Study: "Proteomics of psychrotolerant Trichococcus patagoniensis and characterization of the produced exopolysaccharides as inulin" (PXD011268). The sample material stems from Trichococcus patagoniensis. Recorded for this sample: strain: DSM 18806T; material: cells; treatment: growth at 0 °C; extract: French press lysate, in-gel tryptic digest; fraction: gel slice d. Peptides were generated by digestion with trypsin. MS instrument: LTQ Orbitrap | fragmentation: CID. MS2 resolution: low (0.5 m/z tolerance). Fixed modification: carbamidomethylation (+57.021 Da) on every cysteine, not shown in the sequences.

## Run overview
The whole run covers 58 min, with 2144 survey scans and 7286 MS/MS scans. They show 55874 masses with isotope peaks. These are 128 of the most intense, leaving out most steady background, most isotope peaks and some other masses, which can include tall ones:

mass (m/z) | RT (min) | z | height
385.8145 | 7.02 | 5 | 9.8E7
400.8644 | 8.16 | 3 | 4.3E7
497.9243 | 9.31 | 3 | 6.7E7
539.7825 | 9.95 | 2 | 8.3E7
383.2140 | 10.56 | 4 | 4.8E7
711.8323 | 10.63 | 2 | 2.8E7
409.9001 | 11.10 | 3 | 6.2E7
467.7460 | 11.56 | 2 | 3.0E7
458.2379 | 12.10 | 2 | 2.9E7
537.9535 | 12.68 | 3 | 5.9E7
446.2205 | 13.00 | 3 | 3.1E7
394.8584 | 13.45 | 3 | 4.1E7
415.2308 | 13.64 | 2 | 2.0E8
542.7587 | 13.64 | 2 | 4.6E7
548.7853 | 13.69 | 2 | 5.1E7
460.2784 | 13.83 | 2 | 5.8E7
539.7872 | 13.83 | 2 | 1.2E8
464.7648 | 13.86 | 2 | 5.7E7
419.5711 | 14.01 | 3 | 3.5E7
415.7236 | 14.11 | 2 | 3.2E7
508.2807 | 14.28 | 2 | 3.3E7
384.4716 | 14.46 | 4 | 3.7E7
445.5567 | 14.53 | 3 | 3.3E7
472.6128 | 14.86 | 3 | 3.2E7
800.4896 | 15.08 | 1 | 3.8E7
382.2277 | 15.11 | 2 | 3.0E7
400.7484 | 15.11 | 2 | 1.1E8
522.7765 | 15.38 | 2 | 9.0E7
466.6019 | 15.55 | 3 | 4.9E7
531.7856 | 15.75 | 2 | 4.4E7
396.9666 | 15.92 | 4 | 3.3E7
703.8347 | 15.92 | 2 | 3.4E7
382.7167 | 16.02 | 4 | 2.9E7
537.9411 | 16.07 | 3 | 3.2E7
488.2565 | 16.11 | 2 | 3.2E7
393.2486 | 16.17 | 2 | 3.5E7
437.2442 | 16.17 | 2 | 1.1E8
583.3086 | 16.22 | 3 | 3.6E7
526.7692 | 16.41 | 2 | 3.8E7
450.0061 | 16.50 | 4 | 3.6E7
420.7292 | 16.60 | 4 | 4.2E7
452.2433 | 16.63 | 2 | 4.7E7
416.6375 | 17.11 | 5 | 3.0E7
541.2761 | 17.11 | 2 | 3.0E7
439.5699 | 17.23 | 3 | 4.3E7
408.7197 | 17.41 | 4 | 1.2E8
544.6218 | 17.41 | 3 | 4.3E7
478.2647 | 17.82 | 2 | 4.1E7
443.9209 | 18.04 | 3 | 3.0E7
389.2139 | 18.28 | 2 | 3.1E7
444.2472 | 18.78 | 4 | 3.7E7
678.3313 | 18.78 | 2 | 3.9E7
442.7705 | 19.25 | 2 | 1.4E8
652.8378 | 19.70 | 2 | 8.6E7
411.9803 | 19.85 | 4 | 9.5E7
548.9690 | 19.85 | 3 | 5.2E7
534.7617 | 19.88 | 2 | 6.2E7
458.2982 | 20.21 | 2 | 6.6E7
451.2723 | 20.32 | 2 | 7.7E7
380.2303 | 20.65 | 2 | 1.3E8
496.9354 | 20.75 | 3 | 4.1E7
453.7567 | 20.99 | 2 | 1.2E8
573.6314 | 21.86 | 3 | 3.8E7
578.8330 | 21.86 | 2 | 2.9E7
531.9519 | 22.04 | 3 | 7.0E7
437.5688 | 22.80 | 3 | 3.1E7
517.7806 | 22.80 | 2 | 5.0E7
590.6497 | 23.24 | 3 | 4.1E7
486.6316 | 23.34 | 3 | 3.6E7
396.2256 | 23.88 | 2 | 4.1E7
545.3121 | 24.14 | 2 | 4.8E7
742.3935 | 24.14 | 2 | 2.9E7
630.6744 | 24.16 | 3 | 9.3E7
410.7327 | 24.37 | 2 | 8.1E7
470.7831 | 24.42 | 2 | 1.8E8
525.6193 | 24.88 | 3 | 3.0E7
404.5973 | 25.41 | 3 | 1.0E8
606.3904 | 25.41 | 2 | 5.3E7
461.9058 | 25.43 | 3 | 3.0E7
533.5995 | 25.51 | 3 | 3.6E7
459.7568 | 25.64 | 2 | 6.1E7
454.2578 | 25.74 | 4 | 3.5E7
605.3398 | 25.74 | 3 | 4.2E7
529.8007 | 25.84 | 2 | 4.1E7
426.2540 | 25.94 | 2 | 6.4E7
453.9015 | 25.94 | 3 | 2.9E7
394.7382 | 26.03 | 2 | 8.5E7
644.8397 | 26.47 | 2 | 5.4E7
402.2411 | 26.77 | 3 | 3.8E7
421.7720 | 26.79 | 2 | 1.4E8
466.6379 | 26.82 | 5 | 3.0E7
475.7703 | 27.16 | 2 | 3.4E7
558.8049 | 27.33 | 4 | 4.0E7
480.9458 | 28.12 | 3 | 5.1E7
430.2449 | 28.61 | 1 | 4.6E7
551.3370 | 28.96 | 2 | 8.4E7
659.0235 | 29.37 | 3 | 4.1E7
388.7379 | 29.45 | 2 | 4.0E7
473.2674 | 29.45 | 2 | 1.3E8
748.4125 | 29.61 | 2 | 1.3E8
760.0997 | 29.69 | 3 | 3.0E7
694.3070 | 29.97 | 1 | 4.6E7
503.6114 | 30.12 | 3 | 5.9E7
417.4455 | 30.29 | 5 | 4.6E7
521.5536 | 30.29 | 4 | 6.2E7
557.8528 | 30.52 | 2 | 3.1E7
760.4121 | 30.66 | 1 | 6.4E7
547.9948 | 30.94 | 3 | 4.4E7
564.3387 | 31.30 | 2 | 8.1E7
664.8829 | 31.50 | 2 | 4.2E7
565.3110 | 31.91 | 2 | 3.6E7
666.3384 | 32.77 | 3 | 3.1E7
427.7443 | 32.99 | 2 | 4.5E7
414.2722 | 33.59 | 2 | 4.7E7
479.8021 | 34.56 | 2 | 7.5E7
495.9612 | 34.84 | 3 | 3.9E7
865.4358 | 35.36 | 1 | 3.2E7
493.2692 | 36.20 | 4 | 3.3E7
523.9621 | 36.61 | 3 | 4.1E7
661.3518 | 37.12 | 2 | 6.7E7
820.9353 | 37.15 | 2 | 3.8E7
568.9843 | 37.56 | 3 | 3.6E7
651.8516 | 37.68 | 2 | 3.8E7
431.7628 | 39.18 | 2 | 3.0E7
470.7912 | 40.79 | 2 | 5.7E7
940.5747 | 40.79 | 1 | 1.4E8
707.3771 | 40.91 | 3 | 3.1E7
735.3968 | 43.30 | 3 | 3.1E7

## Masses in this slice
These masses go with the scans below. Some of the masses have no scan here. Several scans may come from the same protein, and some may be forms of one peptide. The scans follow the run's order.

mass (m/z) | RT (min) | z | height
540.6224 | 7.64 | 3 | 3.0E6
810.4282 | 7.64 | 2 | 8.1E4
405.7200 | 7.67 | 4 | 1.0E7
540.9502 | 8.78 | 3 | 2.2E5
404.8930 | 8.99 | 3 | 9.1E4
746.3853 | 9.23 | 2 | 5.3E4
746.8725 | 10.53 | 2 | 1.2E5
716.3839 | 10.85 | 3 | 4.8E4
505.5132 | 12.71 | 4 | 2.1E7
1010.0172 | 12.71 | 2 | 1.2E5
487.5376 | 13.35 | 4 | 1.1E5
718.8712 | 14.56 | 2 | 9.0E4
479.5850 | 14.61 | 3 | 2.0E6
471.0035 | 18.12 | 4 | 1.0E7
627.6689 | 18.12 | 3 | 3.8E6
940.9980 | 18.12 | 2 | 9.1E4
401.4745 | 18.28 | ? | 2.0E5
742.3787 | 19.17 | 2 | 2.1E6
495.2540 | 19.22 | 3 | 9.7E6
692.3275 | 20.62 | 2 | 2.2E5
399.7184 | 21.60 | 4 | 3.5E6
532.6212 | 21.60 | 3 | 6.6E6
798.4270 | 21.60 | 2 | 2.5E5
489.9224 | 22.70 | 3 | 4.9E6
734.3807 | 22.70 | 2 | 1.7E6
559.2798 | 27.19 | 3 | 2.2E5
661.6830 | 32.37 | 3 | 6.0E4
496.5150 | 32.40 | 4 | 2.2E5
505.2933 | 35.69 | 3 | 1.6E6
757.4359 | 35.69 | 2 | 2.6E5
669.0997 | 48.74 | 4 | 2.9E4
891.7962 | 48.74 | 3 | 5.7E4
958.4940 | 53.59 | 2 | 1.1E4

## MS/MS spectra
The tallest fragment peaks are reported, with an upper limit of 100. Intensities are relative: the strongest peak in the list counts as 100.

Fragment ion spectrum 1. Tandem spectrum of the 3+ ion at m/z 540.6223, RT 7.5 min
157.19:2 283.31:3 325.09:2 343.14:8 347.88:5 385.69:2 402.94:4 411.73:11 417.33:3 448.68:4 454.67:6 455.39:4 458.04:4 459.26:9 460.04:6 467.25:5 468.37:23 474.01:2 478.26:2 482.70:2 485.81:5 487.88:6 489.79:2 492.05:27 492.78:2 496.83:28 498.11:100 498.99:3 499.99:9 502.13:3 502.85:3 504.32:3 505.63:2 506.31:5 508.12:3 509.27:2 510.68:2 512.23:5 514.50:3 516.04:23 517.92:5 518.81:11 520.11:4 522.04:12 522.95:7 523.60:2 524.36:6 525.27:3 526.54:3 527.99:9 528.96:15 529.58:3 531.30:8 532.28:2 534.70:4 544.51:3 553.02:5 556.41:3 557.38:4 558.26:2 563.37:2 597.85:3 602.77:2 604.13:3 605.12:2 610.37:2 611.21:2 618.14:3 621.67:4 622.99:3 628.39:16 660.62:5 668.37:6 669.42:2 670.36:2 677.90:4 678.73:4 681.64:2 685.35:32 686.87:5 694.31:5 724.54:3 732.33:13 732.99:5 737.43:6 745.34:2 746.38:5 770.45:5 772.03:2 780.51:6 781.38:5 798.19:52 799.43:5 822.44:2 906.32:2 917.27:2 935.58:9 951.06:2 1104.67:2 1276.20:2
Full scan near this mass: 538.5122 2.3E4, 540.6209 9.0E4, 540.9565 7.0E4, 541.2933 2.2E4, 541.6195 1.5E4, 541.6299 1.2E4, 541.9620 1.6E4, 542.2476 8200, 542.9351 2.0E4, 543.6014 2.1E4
Candidate sequences: {"RPYVPGQHGPNNRK": "99%"}
Protein: Small ribosomal subunit protein uS4 (rpsD, A0A2T5IR70)
Fragment annotation: 343.14 [y6²⁺]; 411.73 [y7²⁺]; 459.26 [b8-H2O²⁺]; 468.37 [b8²⁺]; 492.05 [b13³⁺]; 496.83 [b9²⁺]; 498.11 [b4-H2O]; 498.99 [b4-H2O iso1]; 504.32 [y9²⁺]; 516.04 [b4]; 531.30 [y4]; 532.28 [y4 iso1]; 553.02 [y10²⁺]; 628.39 [y5]; 670.36 [b6]; 685.35 [y6]; 732.33 [y13²⁺]; 737.43 [b13²⁺]; 798.19 [b7]; 822.44 [y7]; 935.58 [b8]; 1104.67 [y10]

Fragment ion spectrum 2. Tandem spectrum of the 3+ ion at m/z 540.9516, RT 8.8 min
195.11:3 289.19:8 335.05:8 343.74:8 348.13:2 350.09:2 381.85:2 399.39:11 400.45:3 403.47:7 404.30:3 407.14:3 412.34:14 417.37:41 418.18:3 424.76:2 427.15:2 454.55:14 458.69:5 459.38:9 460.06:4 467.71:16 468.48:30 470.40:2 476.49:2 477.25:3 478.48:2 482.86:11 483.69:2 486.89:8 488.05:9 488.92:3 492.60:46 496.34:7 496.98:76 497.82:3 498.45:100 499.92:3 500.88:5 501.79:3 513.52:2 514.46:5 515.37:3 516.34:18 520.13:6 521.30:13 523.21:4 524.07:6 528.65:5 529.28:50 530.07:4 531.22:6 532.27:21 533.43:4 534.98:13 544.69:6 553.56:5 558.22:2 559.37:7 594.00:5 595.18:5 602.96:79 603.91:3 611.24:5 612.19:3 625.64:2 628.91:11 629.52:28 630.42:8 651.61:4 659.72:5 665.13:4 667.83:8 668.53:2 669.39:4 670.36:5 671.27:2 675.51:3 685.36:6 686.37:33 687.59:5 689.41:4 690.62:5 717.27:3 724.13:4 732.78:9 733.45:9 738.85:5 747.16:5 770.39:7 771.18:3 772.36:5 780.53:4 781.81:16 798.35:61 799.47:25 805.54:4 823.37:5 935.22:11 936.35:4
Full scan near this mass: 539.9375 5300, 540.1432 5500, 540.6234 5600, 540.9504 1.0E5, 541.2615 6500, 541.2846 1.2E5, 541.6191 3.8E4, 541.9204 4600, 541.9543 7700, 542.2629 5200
Against scan 1, this peptide measures about 0.99 Da heavier. The peaks in common include scan 1's b4, b6, b7, b8²⁺, b9²⁺ and y13²⁺.
Candidate sequences: {"RPYVPGQHGPNN[+0.9840]RK": "55%", "RPYVPGQHGPN[+0.9840]NRK": "45%"}
Same sequence; the site is what is uncertain.
Protein: Small ribosomal subunit protein uS4 (rpsD, A0A2T5IR70)
Fragment annotation, assuming the first: 343.74 [y6²⁺]; 412.34 [y7²⁺]; 417.37 [b3]; 459.38 [b8-H2O²⁺]; 468.48 [b8²⁺]; 492.60 [b13³⁺]; 496.98 [b9²⁺]; 516.34 [b4]; 532.27 [y4]; 533.43 [y4 iso1]; 534.98 [p-H2O³⁺]; 602.96 [y11²⁺]; 629.52 [y5]; 630.42 [y5 iso1]; 670.36 [b6]; 671.27 [b6 iso1]; 686.37 [y6]; 732.78 [y13²⁺]; 798.35 [b7]; 799.47 [b7 iso1]; 823.37 [y7]

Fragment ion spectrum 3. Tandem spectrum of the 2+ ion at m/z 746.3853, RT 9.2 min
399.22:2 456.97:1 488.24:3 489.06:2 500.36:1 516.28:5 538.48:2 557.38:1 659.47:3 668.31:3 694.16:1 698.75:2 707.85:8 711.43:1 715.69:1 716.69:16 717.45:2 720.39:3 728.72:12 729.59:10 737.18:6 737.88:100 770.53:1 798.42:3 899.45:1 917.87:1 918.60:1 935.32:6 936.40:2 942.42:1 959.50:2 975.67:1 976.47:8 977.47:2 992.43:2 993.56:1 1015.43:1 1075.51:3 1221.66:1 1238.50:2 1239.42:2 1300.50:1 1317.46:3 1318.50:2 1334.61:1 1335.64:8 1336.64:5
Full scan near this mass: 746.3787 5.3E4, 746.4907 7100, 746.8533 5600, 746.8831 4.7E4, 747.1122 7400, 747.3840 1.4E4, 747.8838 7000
Compared with scan 1, this peptide measures about 128.09 Da lighter. The peaks in common include that scan's b4, b7 and b8. Shifted by that mass, divided by the ion's charge: scan 1's y10 to 976.47 (y9 here), y13²⁺ to 668.31 (y12²⁺ here).
Candidate sequences: {"RPYVPGQHGPNNR": "99%"}
Protein: Small ribosomal subunit protein uS4 (rpsD, A0A2T5IR70)
Fragment annotation: 488.24 [a4]; 516.28 [b4]; 668.31 [y12²⁺]; 798.42 [b7]; 935.32 [b8]; 936.40 [b8 iso1]; 976.47 [y9]; 977.47 [y9 iso1]; 1075.51 [y10]; 1238.50 [y11]; 1239.42 [y11 iso1]; 1335.64 [y12]; 1336.64 [y12 iso1]

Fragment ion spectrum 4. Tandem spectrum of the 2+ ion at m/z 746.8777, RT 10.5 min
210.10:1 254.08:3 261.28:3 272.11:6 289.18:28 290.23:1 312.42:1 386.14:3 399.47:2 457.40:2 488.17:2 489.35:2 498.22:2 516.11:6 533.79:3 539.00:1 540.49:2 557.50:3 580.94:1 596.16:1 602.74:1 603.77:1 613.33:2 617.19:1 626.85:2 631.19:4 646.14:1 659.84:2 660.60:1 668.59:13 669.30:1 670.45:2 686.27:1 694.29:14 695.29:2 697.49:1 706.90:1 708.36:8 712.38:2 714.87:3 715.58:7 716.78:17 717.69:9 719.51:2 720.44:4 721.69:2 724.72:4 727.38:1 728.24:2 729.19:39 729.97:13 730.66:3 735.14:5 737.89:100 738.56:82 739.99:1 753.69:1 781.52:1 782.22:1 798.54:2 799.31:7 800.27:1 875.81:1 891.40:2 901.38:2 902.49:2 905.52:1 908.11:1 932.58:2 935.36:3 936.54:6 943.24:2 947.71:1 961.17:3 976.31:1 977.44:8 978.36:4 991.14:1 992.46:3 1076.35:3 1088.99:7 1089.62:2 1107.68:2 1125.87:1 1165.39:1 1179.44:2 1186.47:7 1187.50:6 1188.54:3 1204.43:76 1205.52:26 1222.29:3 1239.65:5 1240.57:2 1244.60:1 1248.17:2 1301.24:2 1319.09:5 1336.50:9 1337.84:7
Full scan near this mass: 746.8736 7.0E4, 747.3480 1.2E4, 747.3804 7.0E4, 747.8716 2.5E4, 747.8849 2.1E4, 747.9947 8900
Relative to scan 3, the neutral mass is about 0.98 Da heavier. The peaks in common include that scan's b4, b8 and y12²⁺.
Candidate sequences: {"RPYVPGQHGPN[+0.9840]NR": "80%", "RPYVPGQ[+0.9840]HGPNNR": "15%"}
Same sequence; the site is what is uncertain.
Protein: Small ribosomal subunit protein uS4 (rpsD, A0A2T5IR70)
Fragment annotation, assuming the first: 254.08 [b2]; 272.11 [y2-NH3]; 289.18 [y2]; 386.14 [y3-H2O]; 498.22 [b4-H2O]; 516.11 [b4]; 668.59 [y12²⁺]; 737.89 [p-H2O²⁺]; 935.36 [b8]; 977.44 [y9]; 978.36 [y9 iso1]; 992.46 [b9]; 1076.35 [y10]; 1186.47 [b11-H2O]; 1204.43 [b11]; 1205.52 [b11 iso1]; 1239.65 [y11]; 1240.57 [y11 iso1]; 1336.50 [y12]

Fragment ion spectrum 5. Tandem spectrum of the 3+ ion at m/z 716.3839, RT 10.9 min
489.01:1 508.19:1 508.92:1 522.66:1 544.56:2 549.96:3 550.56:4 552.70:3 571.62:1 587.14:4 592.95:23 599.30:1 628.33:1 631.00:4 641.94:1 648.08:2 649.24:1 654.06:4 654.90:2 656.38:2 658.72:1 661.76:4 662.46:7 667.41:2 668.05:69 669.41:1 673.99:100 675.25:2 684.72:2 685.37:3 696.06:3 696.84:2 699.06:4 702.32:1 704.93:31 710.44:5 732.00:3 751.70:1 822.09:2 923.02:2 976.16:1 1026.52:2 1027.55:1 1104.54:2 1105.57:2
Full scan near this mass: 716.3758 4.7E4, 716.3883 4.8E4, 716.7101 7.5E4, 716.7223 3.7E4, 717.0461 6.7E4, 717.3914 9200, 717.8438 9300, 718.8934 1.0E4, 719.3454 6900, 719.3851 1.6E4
Compared with scan 1, this peptide measures about 527.28 Da heavier. Recurring here: that scan's y6 and y10²⁺. Moved by the same mass, divided by the ion's charge: scan 1's b8²⁺ to 732.00 (b12²⁺ here), b13³⁺ to 668.05 (b17³⁺ here).
Candidate sequences: {"ELERRPYVPGQHGPNNRK": "90%"}
Protein: Small ribosomal subunit protein uS4 (rpsD, A0A2T5IR70)
Fragment annotation: 552.70 [y10²⁺]; 592.95 [y15³⁺]; 668.05 [b17³⁺]; 685.37 [y6]; 710.44 [p-H2O³⁺]; 732.00 [b12²⁺]; 923.02 [b16²⁺]; 1026.52 [b8-NH3]; 1027.55 [b8-NH3 iso1]

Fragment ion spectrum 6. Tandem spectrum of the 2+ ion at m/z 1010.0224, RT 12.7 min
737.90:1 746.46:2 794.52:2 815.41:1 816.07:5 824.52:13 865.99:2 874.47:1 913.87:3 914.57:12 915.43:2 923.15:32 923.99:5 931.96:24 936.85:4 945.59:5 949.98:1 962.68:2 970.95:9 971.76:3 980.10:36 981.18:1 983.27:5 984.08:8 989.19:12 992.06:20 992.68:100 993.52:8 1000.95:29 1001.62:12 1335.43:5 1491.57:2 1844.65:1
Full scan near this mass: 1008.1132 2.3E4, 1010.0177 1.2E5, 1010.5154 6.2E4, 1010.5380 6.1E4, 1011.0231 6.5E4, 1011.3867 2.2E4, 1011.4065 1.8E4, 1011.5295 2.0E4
Candidate sequences: {"ELERRPYVPGQHGPNNR": "90%"}
Protein: Small ribosomal subunit protein uS4 (rpsD, A0A2T5IR70)
Fragment annotation: 746.46 [y13²⁺]; 824.52 [y14²⁺]; 865.99 [b15²⁺]; 923.15 [b16²⁺]; 945.59 [y16²⁺]; 1000.95 [p-H2O²⁺]; 1335.43 [y12]; 1491.57 [y13]

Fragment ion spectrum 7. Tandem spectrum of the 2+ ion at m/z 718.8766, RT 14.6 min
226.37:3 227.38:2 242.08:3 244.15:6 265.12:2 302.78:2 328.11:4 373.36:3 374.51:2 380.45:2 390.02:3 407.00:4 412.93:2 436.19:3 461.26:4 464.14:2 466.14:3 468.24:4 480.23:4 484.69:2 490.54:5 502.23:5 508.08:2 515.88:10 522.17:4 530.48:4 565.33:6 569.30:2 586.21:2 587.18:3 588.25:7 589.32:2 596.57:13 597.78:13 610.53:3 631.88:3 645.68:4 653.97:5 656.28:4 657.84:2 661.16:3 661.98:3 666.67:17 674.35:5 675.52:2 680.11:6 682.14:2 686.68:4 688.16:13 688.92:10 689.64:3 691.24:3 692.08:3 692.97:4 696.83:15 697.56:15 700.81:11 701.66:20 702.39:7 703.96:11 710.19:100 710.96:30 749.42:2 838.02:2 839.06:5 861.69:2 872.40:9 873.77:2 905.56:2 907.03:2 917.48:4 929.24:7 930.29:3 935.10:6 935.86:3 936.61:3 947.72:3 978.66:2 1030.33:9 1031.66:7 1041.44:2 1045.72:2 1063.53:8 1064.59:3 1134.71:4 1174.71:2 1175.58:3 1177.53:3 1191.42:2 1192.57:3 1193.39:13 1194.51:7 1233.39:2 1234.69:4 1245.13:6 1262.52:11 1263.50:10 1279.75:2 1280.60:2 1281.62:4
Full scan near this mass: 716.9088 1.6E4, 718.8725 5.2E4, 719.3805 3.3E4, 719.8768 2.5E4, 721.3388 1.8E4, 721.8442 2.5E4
Candidate sequences: {"SRYTGPSWKQAR": "99%"}
Protein: Small ribosomal subunit protein uS4 (rpsD, A0A2T5IR70)
Fragment annotation: 390.02 [b3-NH3]; 407.00 [b3]; 502.23 [y4]; 508.08 [b4]; 515.88 [y9²⁺]; 597.78 [y10²⁺]; 688.16 [y5]; 872.40 [y7]; 929.24 [y8]; 930.29 [y8 iso1]; 1030.33 [y9]; 1191.42 [b10]; 1193.39 [y10]; 1194.51 [y10 iso1]; 1262.52 [b11]; 1263.50 [b11 iso1]

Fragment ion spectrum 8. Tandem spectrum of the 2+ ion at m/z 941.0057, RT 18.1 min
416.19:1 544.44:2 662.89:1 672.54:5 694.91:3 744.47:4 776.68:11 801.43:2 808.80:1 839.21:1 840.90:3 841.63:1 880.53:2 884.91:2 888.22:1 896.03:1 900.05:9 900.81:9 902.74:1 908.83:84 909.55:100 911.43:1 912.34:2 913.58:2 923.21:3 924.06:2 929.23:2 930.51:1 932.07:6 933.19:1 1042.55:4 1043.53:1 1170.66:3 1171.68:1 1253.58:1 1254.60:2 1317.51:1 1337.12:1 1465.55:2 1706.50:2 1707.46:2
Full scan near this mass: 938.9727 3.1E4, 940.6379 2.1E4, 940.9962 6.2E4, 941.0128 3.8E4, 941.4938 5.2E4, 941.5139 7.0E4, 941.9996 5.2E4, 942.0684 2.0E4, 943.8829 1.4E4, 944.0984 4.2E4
Candidate sequences: {"LSEYAM[+15.9949]QLQEKQKLR": "90%"}
Protein: Small ribosomal subunit protein uS4 (rpsD, A0A2T5IR70)
Fragment annotation: 416.19 [y3]; 544.44 [y4]; 672.54 [y5]; 694.91 [y11²⁺]; 776.68 [y12²⁺]; 801.43 [y6]; 840.90 [y13²⁺]; 932.07 [p-H2O²⁺]; 1042.55 [y8]; 1043.53 [y8 iso1]; 1170.66 [y9]; 1171.68 [y9 iso1]

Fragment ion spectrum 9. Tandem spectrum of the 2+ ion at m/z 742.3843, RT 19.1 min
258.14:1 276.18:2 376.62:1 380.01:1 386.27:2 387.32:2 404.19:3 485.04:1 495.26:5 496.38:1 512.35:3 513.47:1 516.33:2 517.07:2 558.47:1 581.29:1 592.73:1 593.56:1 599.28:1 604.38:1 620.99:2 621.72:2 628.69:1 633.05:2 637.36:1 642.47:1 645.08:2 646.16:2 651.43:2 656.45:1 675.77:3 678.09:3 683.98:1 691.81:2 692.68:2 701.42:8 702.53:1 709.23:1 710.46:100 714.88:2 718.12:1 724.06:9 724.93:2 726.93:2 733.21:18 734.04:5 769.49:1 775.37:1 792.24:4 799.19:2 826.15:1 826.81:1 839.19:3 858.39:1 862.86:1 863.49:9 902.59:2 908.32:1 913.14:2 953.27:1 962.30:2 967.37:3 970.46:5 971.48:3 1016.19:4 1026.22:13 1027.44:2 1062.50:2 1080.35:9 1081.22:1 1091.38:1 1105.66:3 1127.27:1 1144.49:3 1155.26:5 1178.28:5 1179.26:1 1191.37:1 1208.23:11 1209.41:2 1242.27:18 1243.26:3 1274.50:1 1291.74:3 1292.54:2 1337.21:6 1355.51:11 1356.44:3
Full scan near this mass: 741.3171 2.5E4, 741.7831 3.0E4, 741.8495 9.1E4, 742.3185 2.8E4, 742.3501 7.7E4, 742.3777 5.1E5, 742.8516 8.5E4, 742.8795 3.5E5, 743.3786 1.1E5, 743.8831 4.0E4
Candidate sequences: {"KLSEYAM[+15.9949]QLQEK": "99%"}
Protein: Small ribosomal subunit protein uS4 (rpsD, A0A2T5IR70)
Fragment annotation: 404.19 [y3]; 517.07 [y4]; 678.09 [y11²⁺]; 733.21 [p-H2O²⁺]; 792.24 [y6]; 839.19 [b7]; 863.49 [y7]; 967.37 [b8]; 1026.22 [y8]; 1062.50 [b9-H2O]; 1080.35 [b9]; 1081.22 [b9 iso1]; 1155.26 [y9]; 1208.23 [b10]; 1209.41 [b10 iso1]; 1242.27 [y10]; 1243.26 [y10 iso1]; 1355.51 [y11]; 1356.44 [y11 iso1]

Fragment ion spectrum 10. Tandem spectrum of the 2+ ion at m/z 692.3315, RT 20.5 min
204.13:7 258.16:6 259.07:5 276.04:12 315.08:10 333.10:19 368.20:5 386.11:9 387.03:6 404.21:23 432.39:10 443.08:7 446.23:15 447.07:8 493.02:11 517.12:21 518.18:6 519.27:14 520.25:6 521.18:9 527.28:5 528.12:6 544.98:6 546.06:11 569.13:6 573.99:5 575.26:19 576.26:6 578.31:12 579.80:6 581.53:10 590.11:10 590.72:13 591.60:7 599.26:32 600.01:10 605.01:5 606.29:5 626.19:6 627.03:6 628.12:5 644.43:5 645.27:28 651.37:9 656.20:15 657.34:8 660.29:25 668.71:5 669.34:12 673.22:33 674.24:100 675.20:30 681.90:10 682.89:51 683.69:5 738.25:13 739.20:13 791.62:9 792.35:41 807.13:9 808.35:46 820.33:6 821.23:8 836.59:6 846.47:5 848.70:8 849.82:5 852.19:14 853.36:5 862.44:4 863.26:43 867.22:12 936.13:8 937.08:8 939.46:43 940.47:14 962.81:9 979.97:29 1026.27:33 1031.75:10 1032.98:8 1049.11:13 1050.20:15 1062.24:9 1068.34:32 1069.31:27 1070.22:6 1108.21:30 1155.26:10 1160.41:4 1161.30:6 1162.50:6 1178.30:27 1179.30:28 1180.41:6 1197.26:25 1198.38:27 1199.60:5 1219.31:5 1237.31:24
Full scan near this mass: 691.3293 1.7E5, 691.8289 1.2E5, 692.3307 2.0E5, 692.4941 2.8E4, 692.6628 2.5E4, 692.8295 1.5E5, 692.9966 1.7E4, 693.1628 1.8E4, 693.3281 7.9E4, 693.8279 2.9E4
Against scan 9, the neutral mass is about 100.11 Da lighter. Shared peaks include scan 9's y3, y4, y6, y7, y8 and y9. Shifted by that mass: that scan's b8 to 867.22 (b7 here), b10 to 1108.21 (b9 here).
Candidate sequences: {"LS[+27.9949]EYAM[+15.9949]QLQEK": "85%", "something else": "15%"}
Protein: Small ribosomal subunit protein uS4 (rpsD, A0A2T5IR70)
Fragment annotation: 276.04 [y2]; 386.11 [y3-H2O]; 404.21 [y3]; 432.39 [y7²⁺]; 493.02 [a4]; 517.12 [y4]; 518.18 [y4 iso1]; 521.18 [b4]; 573.99 [b5-H2O]; 578.31 [y9²⁺]; 645.27 [y5]; 682.89 [p-H2O²⁺]; 792.35 [y6]; 863.26 [y7]; 867.22 [b7]; 1026.27 [y8]; 1108.21 [b9]; 1155.26 [y9]; 1219.31 [b10-H2O]; 1237.31 [b10]

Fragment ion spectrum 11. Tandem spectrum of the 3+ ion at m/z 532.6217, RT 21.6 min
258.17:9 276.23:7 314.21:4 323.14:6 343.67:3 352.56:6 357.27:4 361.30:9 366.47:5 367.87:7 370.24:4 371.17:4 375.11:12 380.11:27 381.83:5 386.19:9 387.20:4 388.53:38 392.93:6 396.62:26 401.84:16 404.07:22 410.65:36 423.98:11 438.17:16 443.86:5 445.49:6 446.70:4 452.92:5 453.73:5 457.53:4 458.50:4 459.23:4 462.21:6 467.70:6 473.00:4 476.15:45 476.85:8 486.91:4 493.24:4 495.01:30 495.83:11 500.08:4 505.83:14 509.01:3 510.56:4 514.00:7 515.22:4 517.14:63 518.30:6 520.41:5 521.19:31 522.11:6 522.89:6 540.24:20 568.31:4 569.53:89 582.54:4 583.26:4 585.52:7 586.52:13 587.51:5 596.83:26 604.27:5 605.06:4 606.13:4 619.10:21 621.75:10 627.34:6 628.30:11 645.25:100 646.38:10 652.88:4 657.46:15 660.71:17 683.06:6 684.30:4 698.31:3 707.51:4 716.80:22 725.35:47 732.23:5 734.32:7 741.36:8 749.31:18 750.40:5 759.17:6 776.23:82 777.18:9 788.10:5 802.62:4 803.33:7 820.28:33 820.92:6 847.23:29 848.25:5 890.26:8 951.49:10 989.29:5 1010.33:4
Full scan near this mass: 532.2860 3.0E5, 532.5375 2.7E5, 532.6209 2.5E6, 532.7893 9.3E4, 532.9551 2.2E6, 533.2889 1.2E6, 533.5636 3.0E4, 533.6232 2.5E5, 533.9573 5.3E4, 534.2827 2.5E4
Against scan 9, this peptide measures about 112.09 Da heavier. Shared peaks include scan 9's y3 and y4. Shifted by that mass: that scan's b7 to 951.49 (b8 here).
Candidate sequences: {"KKLSEYAMQLQEK": "99%"}
Protein: Small ribosomal subunit protein uS4 (rpsD, A0A2T5IR70)
Fragment annotation: 370.24 [b3]; 375.11 [b6²⁺]; 388.53 [y6²⁺]; 401.84 [b7-H2O²⁺]; 404.07 [y3]; 410.65 [b7²⁺]; 423.98 [y7²⁺]; 476.15 [b8²⁺]; 505.83 [y8²⁺]; 517.14 [y4]; 518.30 [y4 iso1]; 540.24 [b9²⁺]; 596.83 [b10²⁺]; 645.25 [y5]; 646.38 [y5 iso1]; 660.71 [b11²⁺]; 725.35 [b12²⁺]; 749.31 [b6]; 750.40 [b6 iso1]; 776.23 [y6]; 777.18 [y6 iso1]; 820.28 [b7]; 847.23 [y7]; 848.25 [y7 iso1]; 951.49 [b8]; 1010.33 [y8]

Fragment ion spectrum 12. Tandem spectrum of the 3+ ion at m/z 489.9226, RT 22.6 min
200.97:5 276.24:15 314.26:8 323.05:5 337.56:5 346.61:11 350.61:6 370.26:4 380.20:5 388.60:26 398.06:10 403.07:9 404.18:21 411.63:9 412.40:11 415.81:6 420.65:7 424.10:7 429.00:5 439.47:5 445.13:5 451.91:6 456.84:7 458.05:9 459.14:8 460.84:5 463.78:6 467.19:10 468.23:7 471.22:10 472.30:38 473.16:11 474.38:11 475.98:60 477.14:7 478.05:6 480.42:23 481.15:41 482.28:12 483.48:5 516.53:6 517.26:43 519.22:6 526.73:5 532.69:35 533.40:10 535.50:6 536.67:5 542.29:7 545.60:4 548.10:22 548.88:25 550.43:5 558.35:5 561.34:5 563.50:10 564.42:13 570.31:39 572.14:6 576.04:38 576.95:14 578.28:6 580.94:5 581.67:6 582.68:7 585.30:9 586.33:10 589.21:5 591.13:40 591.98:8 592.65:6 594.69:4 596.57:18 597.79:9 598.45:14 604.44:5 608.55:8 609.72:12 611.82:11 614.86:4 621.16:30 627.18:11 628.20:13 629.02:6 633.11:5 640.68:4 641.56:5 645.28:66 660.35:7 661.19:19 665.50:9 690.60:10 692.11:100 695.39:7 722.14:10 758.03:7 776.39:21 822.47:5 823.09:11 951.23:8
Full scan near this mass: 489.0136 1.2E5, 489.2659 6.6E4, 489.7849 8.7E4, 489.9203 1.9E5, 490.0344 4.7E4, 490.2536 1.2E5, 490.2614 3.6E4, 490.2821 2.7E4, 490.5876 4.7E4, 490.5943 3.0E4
Relative to scan 9, this peptide measures about 16.01 Da lighter. The peaks in common include scan 9's y3 and y4. Shifted by that mass: scan 9's y6 to 776.39.
Candidate sequences: {"KLSEYAMQLQEK": "99%"}
Protein: Small ribosomal subunit protein uS4 (rpsD, A0A2T5IR70)
Fragment annotation: 276.24 [y2]; 346.61 [b6²⁺]; 388.60 [y6²⁺]; 404.18 [y3]; 412.40 [b7²⁺]; 467.19 [b8-H2O²⁺]; 475.98 [b8²⁺]; 517.26 [y4]; 532.69 [b9²⁺]; 570.31 [y9²⁺]; 645.28 [y5]; 776.39 [y6]

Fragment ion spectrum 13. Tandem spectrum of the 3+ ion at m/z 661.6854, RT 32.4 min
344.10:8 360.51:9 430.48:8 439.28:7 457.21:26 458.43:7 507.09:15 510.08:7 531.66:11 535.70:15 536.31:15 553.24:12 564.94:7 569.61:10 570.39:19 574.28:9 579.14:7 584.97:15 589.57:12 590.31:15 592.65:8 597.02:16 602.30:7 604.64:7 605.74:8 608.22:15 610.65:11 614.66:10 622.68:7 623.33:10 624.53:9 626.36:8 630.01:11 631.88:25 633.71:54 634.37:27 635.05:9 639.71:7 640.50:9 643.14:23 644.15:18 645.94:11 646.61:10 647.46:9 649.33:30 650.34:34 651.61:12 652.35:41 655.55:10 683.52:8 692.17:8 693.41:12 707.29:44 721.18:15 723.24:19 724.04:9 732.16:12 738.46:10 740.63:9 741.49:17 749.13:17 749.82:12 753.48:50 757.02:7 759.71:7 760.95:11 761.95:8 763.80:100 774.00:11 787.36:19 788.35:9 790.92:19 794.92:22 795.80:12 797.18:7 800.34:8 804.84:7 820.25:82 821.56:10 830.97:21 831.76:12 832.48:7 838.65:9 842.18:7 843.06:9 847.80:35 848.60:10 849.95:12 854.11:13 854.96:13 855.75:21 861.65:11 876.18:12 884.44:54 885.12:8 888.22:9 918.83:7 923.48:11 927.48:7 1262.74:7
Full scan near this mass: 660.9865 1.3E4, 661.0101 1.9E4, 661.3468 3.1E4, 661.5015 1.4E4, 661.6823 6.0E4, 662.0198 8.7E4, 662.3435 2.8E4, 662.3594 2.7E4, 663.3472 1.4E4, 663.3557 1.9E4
Candidate sequences: {"TNKLINNDFSDITFGRK": "99%"}
Protein: Nitroreductase (C8U37_11416, A0A2T5IHH1)
Fragment annotation: 344.10 [b3]; 439.28 [b4-H2O]; 457.21 [b4 or b8²⁺]; 535.70 [y9²⁺]; 570.39 [b5]; 574.28 [b10²⁺]; 590.31 [y5-H2O or y15³⁺]; 608.22 [y5]; 631.88 [b11²⁺]; 650.34 [y11²⁺]; 707.29 [y12²⁺]; 763.80 [y13²⁺]; 820.25 [y14²⁺]; 884.44 [y15²⁺]; 918.83 [b16²⁺]; 923.48 [y8]; 1262.74 [b11]

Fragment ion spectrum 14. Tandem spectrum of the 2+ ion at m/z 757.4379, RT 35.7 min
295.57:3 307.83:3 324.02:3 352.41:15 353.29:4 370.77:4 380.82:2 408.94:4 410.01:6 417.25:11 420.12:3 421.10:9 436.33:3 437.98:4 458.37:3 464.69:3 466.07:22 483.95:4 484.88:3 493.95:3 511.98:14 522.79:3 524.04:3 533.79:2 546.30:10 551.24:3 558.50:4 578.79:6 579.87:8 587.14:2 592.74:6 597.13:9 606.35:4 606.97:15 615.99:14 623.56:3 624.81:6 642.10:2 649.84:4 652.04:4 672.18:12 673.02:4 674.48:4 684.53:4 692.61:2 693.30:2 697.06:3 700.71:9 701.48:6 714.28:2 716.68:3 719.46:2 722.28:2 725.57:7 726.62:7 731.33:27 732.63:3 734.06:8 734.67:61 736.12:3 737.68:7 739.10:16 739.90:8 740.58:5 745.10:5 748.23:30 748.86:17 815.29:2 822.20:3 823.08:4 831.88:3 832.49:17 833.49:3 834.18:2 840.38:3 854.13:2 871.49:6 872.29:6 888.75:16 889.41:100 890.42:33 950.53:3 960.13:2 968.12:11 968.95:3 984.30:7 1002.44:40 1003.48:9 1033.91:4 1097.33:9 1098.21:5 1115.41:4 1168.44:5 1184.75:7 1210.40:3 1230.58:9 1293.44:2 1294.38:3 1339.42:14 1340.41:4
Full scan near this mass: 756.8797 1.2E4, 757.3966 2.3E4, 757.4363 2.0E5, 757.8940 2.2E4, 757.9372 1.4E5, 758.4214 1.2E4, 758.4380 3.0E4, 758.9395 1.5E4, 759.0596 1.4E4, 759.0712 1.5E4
Candidate sequences: {"LGIS[+27.9949]LLGTGKELER": "90%"}
Protein: Small ribosomal subunit protein uS4 (rpsD, A0A2T5IR70)
Fragment annotation: 417.25 [y3]; 511.98 [b5]; 546.30 [y4]; 615.99 [y11²⁺]; 672.18 [y12²⁺]; 674.48 [y5]; 700.71 [y13²⁺]; 714.28 [y6-NH3]; 731.33 [y6]; 748.23 [p-H2O²⁺]; 832.49 [y7]; 833.49 [y7 iso1]; 840.38 [b9]; 889.41 [y8]; 890.42 [y8 iso1]; 950.53 [b10-H2O]; 1002.44 [y9]; 1003.48 [y9 iso1]; 1230.58 [y11]; 1339.42 [b13]; 1340.41 [b13 iso1]

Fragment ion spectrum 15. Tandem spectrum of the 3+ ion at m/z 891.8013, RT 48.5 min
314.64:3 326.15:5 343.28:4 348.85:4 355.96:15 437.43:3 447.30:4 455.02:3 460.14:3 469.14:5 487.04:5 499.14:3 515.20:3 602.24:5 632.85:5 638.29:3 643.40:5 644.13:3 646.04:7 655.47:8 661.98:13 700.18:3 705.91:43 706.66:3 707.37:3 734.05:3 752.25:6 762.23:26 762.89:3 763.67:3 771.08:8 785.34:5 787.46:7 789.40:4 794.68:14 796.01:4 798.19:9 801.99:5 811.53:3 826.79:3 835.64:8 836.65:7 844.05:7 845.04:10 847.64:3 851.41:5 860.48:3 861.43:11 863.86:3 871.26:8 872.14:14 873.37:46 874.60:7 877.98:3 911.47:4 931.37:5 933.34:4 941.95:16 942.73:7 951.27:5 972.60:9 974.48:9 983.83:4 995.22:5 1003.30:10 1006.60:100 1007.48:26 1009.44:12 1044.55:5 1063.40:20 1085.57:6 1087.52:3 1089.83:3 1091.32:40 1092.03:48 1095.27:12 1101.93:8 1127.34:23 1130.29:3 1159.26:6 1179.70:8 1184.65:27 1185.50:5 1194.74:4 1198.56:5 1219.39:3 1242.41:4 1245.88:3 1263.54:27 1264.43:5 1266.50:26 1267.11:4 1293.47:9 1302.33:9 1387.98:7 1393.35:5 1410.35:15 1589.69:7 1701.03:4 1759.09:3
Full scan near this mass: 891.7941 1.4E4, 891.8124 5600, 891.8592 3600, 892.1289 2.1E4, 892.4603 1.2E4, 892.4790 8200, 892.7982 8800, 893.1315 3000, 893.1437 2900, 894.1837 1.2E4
Candidate sequences: {"AAYDAGIEVIM[+15.9949]IPDLIVPDDEAKAK": "99%"}
Protein: HAD superfamily hydrolase (TIGR01509 family)/HAD superfamily hydrolase (TIGR01549 family) (C8U37_101150, A0A2T5IR54)
Fragment annotation: 661.98 [b7]; 705.91 [y13²⁺]; 762.23 [y14²⁺]; 794.68 [b15²⁺]; 851.41 [b16²⁺]; 872.14 [b9-H2O]; 873.37 [y8]; 941.95 [y17²⁺]; 972.60 [y9]; 1003.30 [b10]; 1006.60 [y18²⁺]; 1063.40 [y19²⁺]; 1085.57 [y10]; 1092.03 [y20²⁺]; 1127.34 [y21²⁺]; 1184.65 [y22²⁺]; 1198.56 [y11]; 1263.54 [b12]; 1264.43 [b12 iso1]; 1266.50 [y23²⁺]; 1410.35 [y13]

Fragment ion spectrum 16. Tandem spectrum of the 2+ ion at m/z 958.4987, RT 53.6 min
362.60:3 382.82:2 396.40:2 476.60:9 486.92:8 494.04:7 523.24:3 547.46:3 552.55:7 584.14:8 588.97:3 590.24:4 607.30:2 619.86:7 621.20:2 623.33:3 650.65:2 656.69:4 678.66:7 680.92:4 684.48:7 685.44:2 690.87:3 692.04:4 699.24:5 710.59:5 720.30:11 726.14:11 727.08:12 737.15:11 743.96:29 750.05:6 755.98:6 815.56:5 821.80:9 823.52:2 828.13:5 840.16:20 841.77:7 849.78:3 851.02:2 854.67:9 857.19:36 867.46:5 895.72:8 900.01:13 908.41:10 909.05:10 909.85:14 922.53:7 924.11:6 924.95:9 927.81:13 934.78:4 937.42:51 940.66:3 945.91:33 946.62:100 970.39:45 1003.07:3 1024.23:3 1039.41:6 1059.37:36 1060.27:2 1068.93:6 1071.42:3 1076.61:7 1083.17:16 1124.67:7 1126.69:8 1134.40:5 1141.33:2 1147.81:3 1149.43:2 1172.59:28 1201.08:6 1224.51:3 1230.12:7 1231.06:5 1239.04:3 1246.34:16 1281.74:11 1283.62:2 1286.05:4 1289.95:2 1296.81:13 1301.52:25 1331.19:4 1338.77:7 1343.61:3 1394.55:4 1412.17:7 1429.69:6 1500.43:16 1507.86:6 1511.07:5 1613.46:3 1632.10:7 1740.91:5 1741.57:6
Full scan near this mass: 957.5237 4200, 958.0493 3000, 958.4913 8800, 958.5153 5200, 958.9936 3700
Candidate sequences: {"SQSLAQELLPVMDSLER": "99%"}
Protein: Protein GrpE (grpE, A0A2T5ILN4)
Fragment annotation: 726.14 [b7-H2O]; 727.08 [b7-NH3]; 743.96 [b7]; 750.05 [y6]; 840.16 [b8-NH3]; 857.19 [b8]; 946.62 [y8]; 970.39 [b9]; 1039.41 [a10]; 1059.37 [y9]; 1060.27 [y9 iso1]; 1149.43 [b11-NH3]; 1172.59 [y10]; 1283.62 [y11-H2O]; 1301.52 [y11]; 1394.55 [b13-H2O]; 1429.69 [y12]; 1500.43 [y13]; 1741.57 [b16]

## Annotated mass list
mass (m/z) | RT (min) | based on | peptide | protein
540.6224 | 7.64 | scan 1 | RPYVPGQHGPNNRK | rpsD
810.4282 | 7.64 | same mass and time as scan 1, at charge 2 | RPYVPGQHGPNNRK | rpsD
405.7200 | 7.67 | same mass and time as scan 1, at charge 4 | RPYVPGQHGPNNRK | rpsD
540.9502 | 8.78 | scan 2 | RPYVPGQHGPNN[+0.9840]RK (site uncertain) | rpsD
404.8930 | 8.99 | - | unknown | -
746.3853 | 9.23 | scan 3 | RPYVPGQHGPNNR | rpsD
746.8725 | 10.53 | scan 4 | RPYVPGQHGPN[+0.9840]NR (site uncertain) | rpsD
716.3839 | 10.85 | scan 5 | ELERRPYVPGQHGPNNRK | rpsD
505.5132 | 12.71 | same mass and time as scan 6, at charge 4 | ELERRPYVPGQHGPNNR | rpsD
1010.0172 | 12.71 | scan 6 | ELERRPYVPGQHGPNNR | rpsD
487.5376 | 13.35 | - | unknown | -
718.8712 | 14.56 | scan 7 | SRYTGPSWKQAR | rpsD
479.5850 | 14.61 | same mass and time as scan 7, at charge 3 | SRYTGPSWKQAR | rpsD
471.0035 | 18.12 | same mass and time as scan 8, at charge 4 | LSEYAM[+15.9949]QLQEKQKLR | rpsD
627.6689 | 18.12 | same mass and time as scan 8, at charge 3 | LSEYAM[+15.9949]QLQEKQKLR | rpsD
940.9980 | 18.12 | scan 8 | LSEYAM[+15.9949]QLQEKQKLR | rpsD
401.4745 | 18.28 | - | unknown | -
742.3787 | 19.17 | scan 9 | KLSEYAM[+15.9949]QLQEK | rpsD
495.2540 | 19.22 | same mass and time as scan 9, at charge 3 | KLSEYAM[+15.9949]QLQEK | rpsD
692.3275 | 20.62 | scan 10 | LS[+27.9949]EYAM[+15.9949]QLQEK | rpsD
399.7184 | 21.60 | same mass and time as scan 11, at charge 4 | KKLSEYAMQLQEK | rpsD
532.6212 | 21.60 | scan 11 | KKLSEYAMQLQEK | rpsD
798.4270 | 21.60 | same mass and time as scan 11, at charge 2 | KKLSEYAMQLQEK | rpsD
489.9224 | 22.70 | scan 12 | KLSEYAMQLQEK | rpsD
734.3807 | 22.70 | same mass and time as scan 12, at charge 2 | KLSEYAMQLQEK | rpsD
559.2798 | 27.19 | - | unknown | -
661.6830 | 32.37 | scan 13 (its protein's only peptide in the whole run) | TNKLINNDFSDITFGRK | Nitroreductase (A0A2T5IHH1) (rests on one peptide)
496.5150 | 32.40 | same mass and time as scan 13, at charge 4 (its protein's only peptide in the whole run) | TNKLINNDFSDITFGRK | Nitroreductase (A0A2T5IHH1) (rests on one peptide)
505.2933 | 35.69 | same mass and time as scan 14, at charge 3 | LGIS[+27.9949]LLGTGKELER | rpsD
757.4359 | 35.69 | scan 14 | LGIS[+27.9949]LLGTGKELER | rpsD
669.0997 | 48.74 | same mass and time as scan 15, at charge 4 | AAYDAGIEVIM[+15.9949]IPDLIVPDDEAKAK | HAD superfamily hydrolase (TIGR01509 family)/HAD superfamily hydrolase (TIGR01549 family) (A0A2T5IR54)
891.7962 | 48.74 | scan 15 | AAYDAGIEVIM[+15.9949]IPDLIVPDDEAKAK | HAD superfamily hydrolase (TIGR01509 family)/HAD superfamily hydrolase (TIGR01549 family) (A0A2T5IR54)
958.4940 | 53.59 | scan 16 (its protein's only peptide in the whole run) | SQSLAQELLPVMDSLER | grpE (rests on one peptide)

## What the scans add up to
- Scans 1, 2, 3, 4, 5, 6, 7, 8, 9, 10, 11, 12 and 14: 10 peptides of Small ribosomal subunit protein uS4 (rpsD, A0A2T5IR70). These scans cover residues 2-13 and 15-58 of its 203 residues.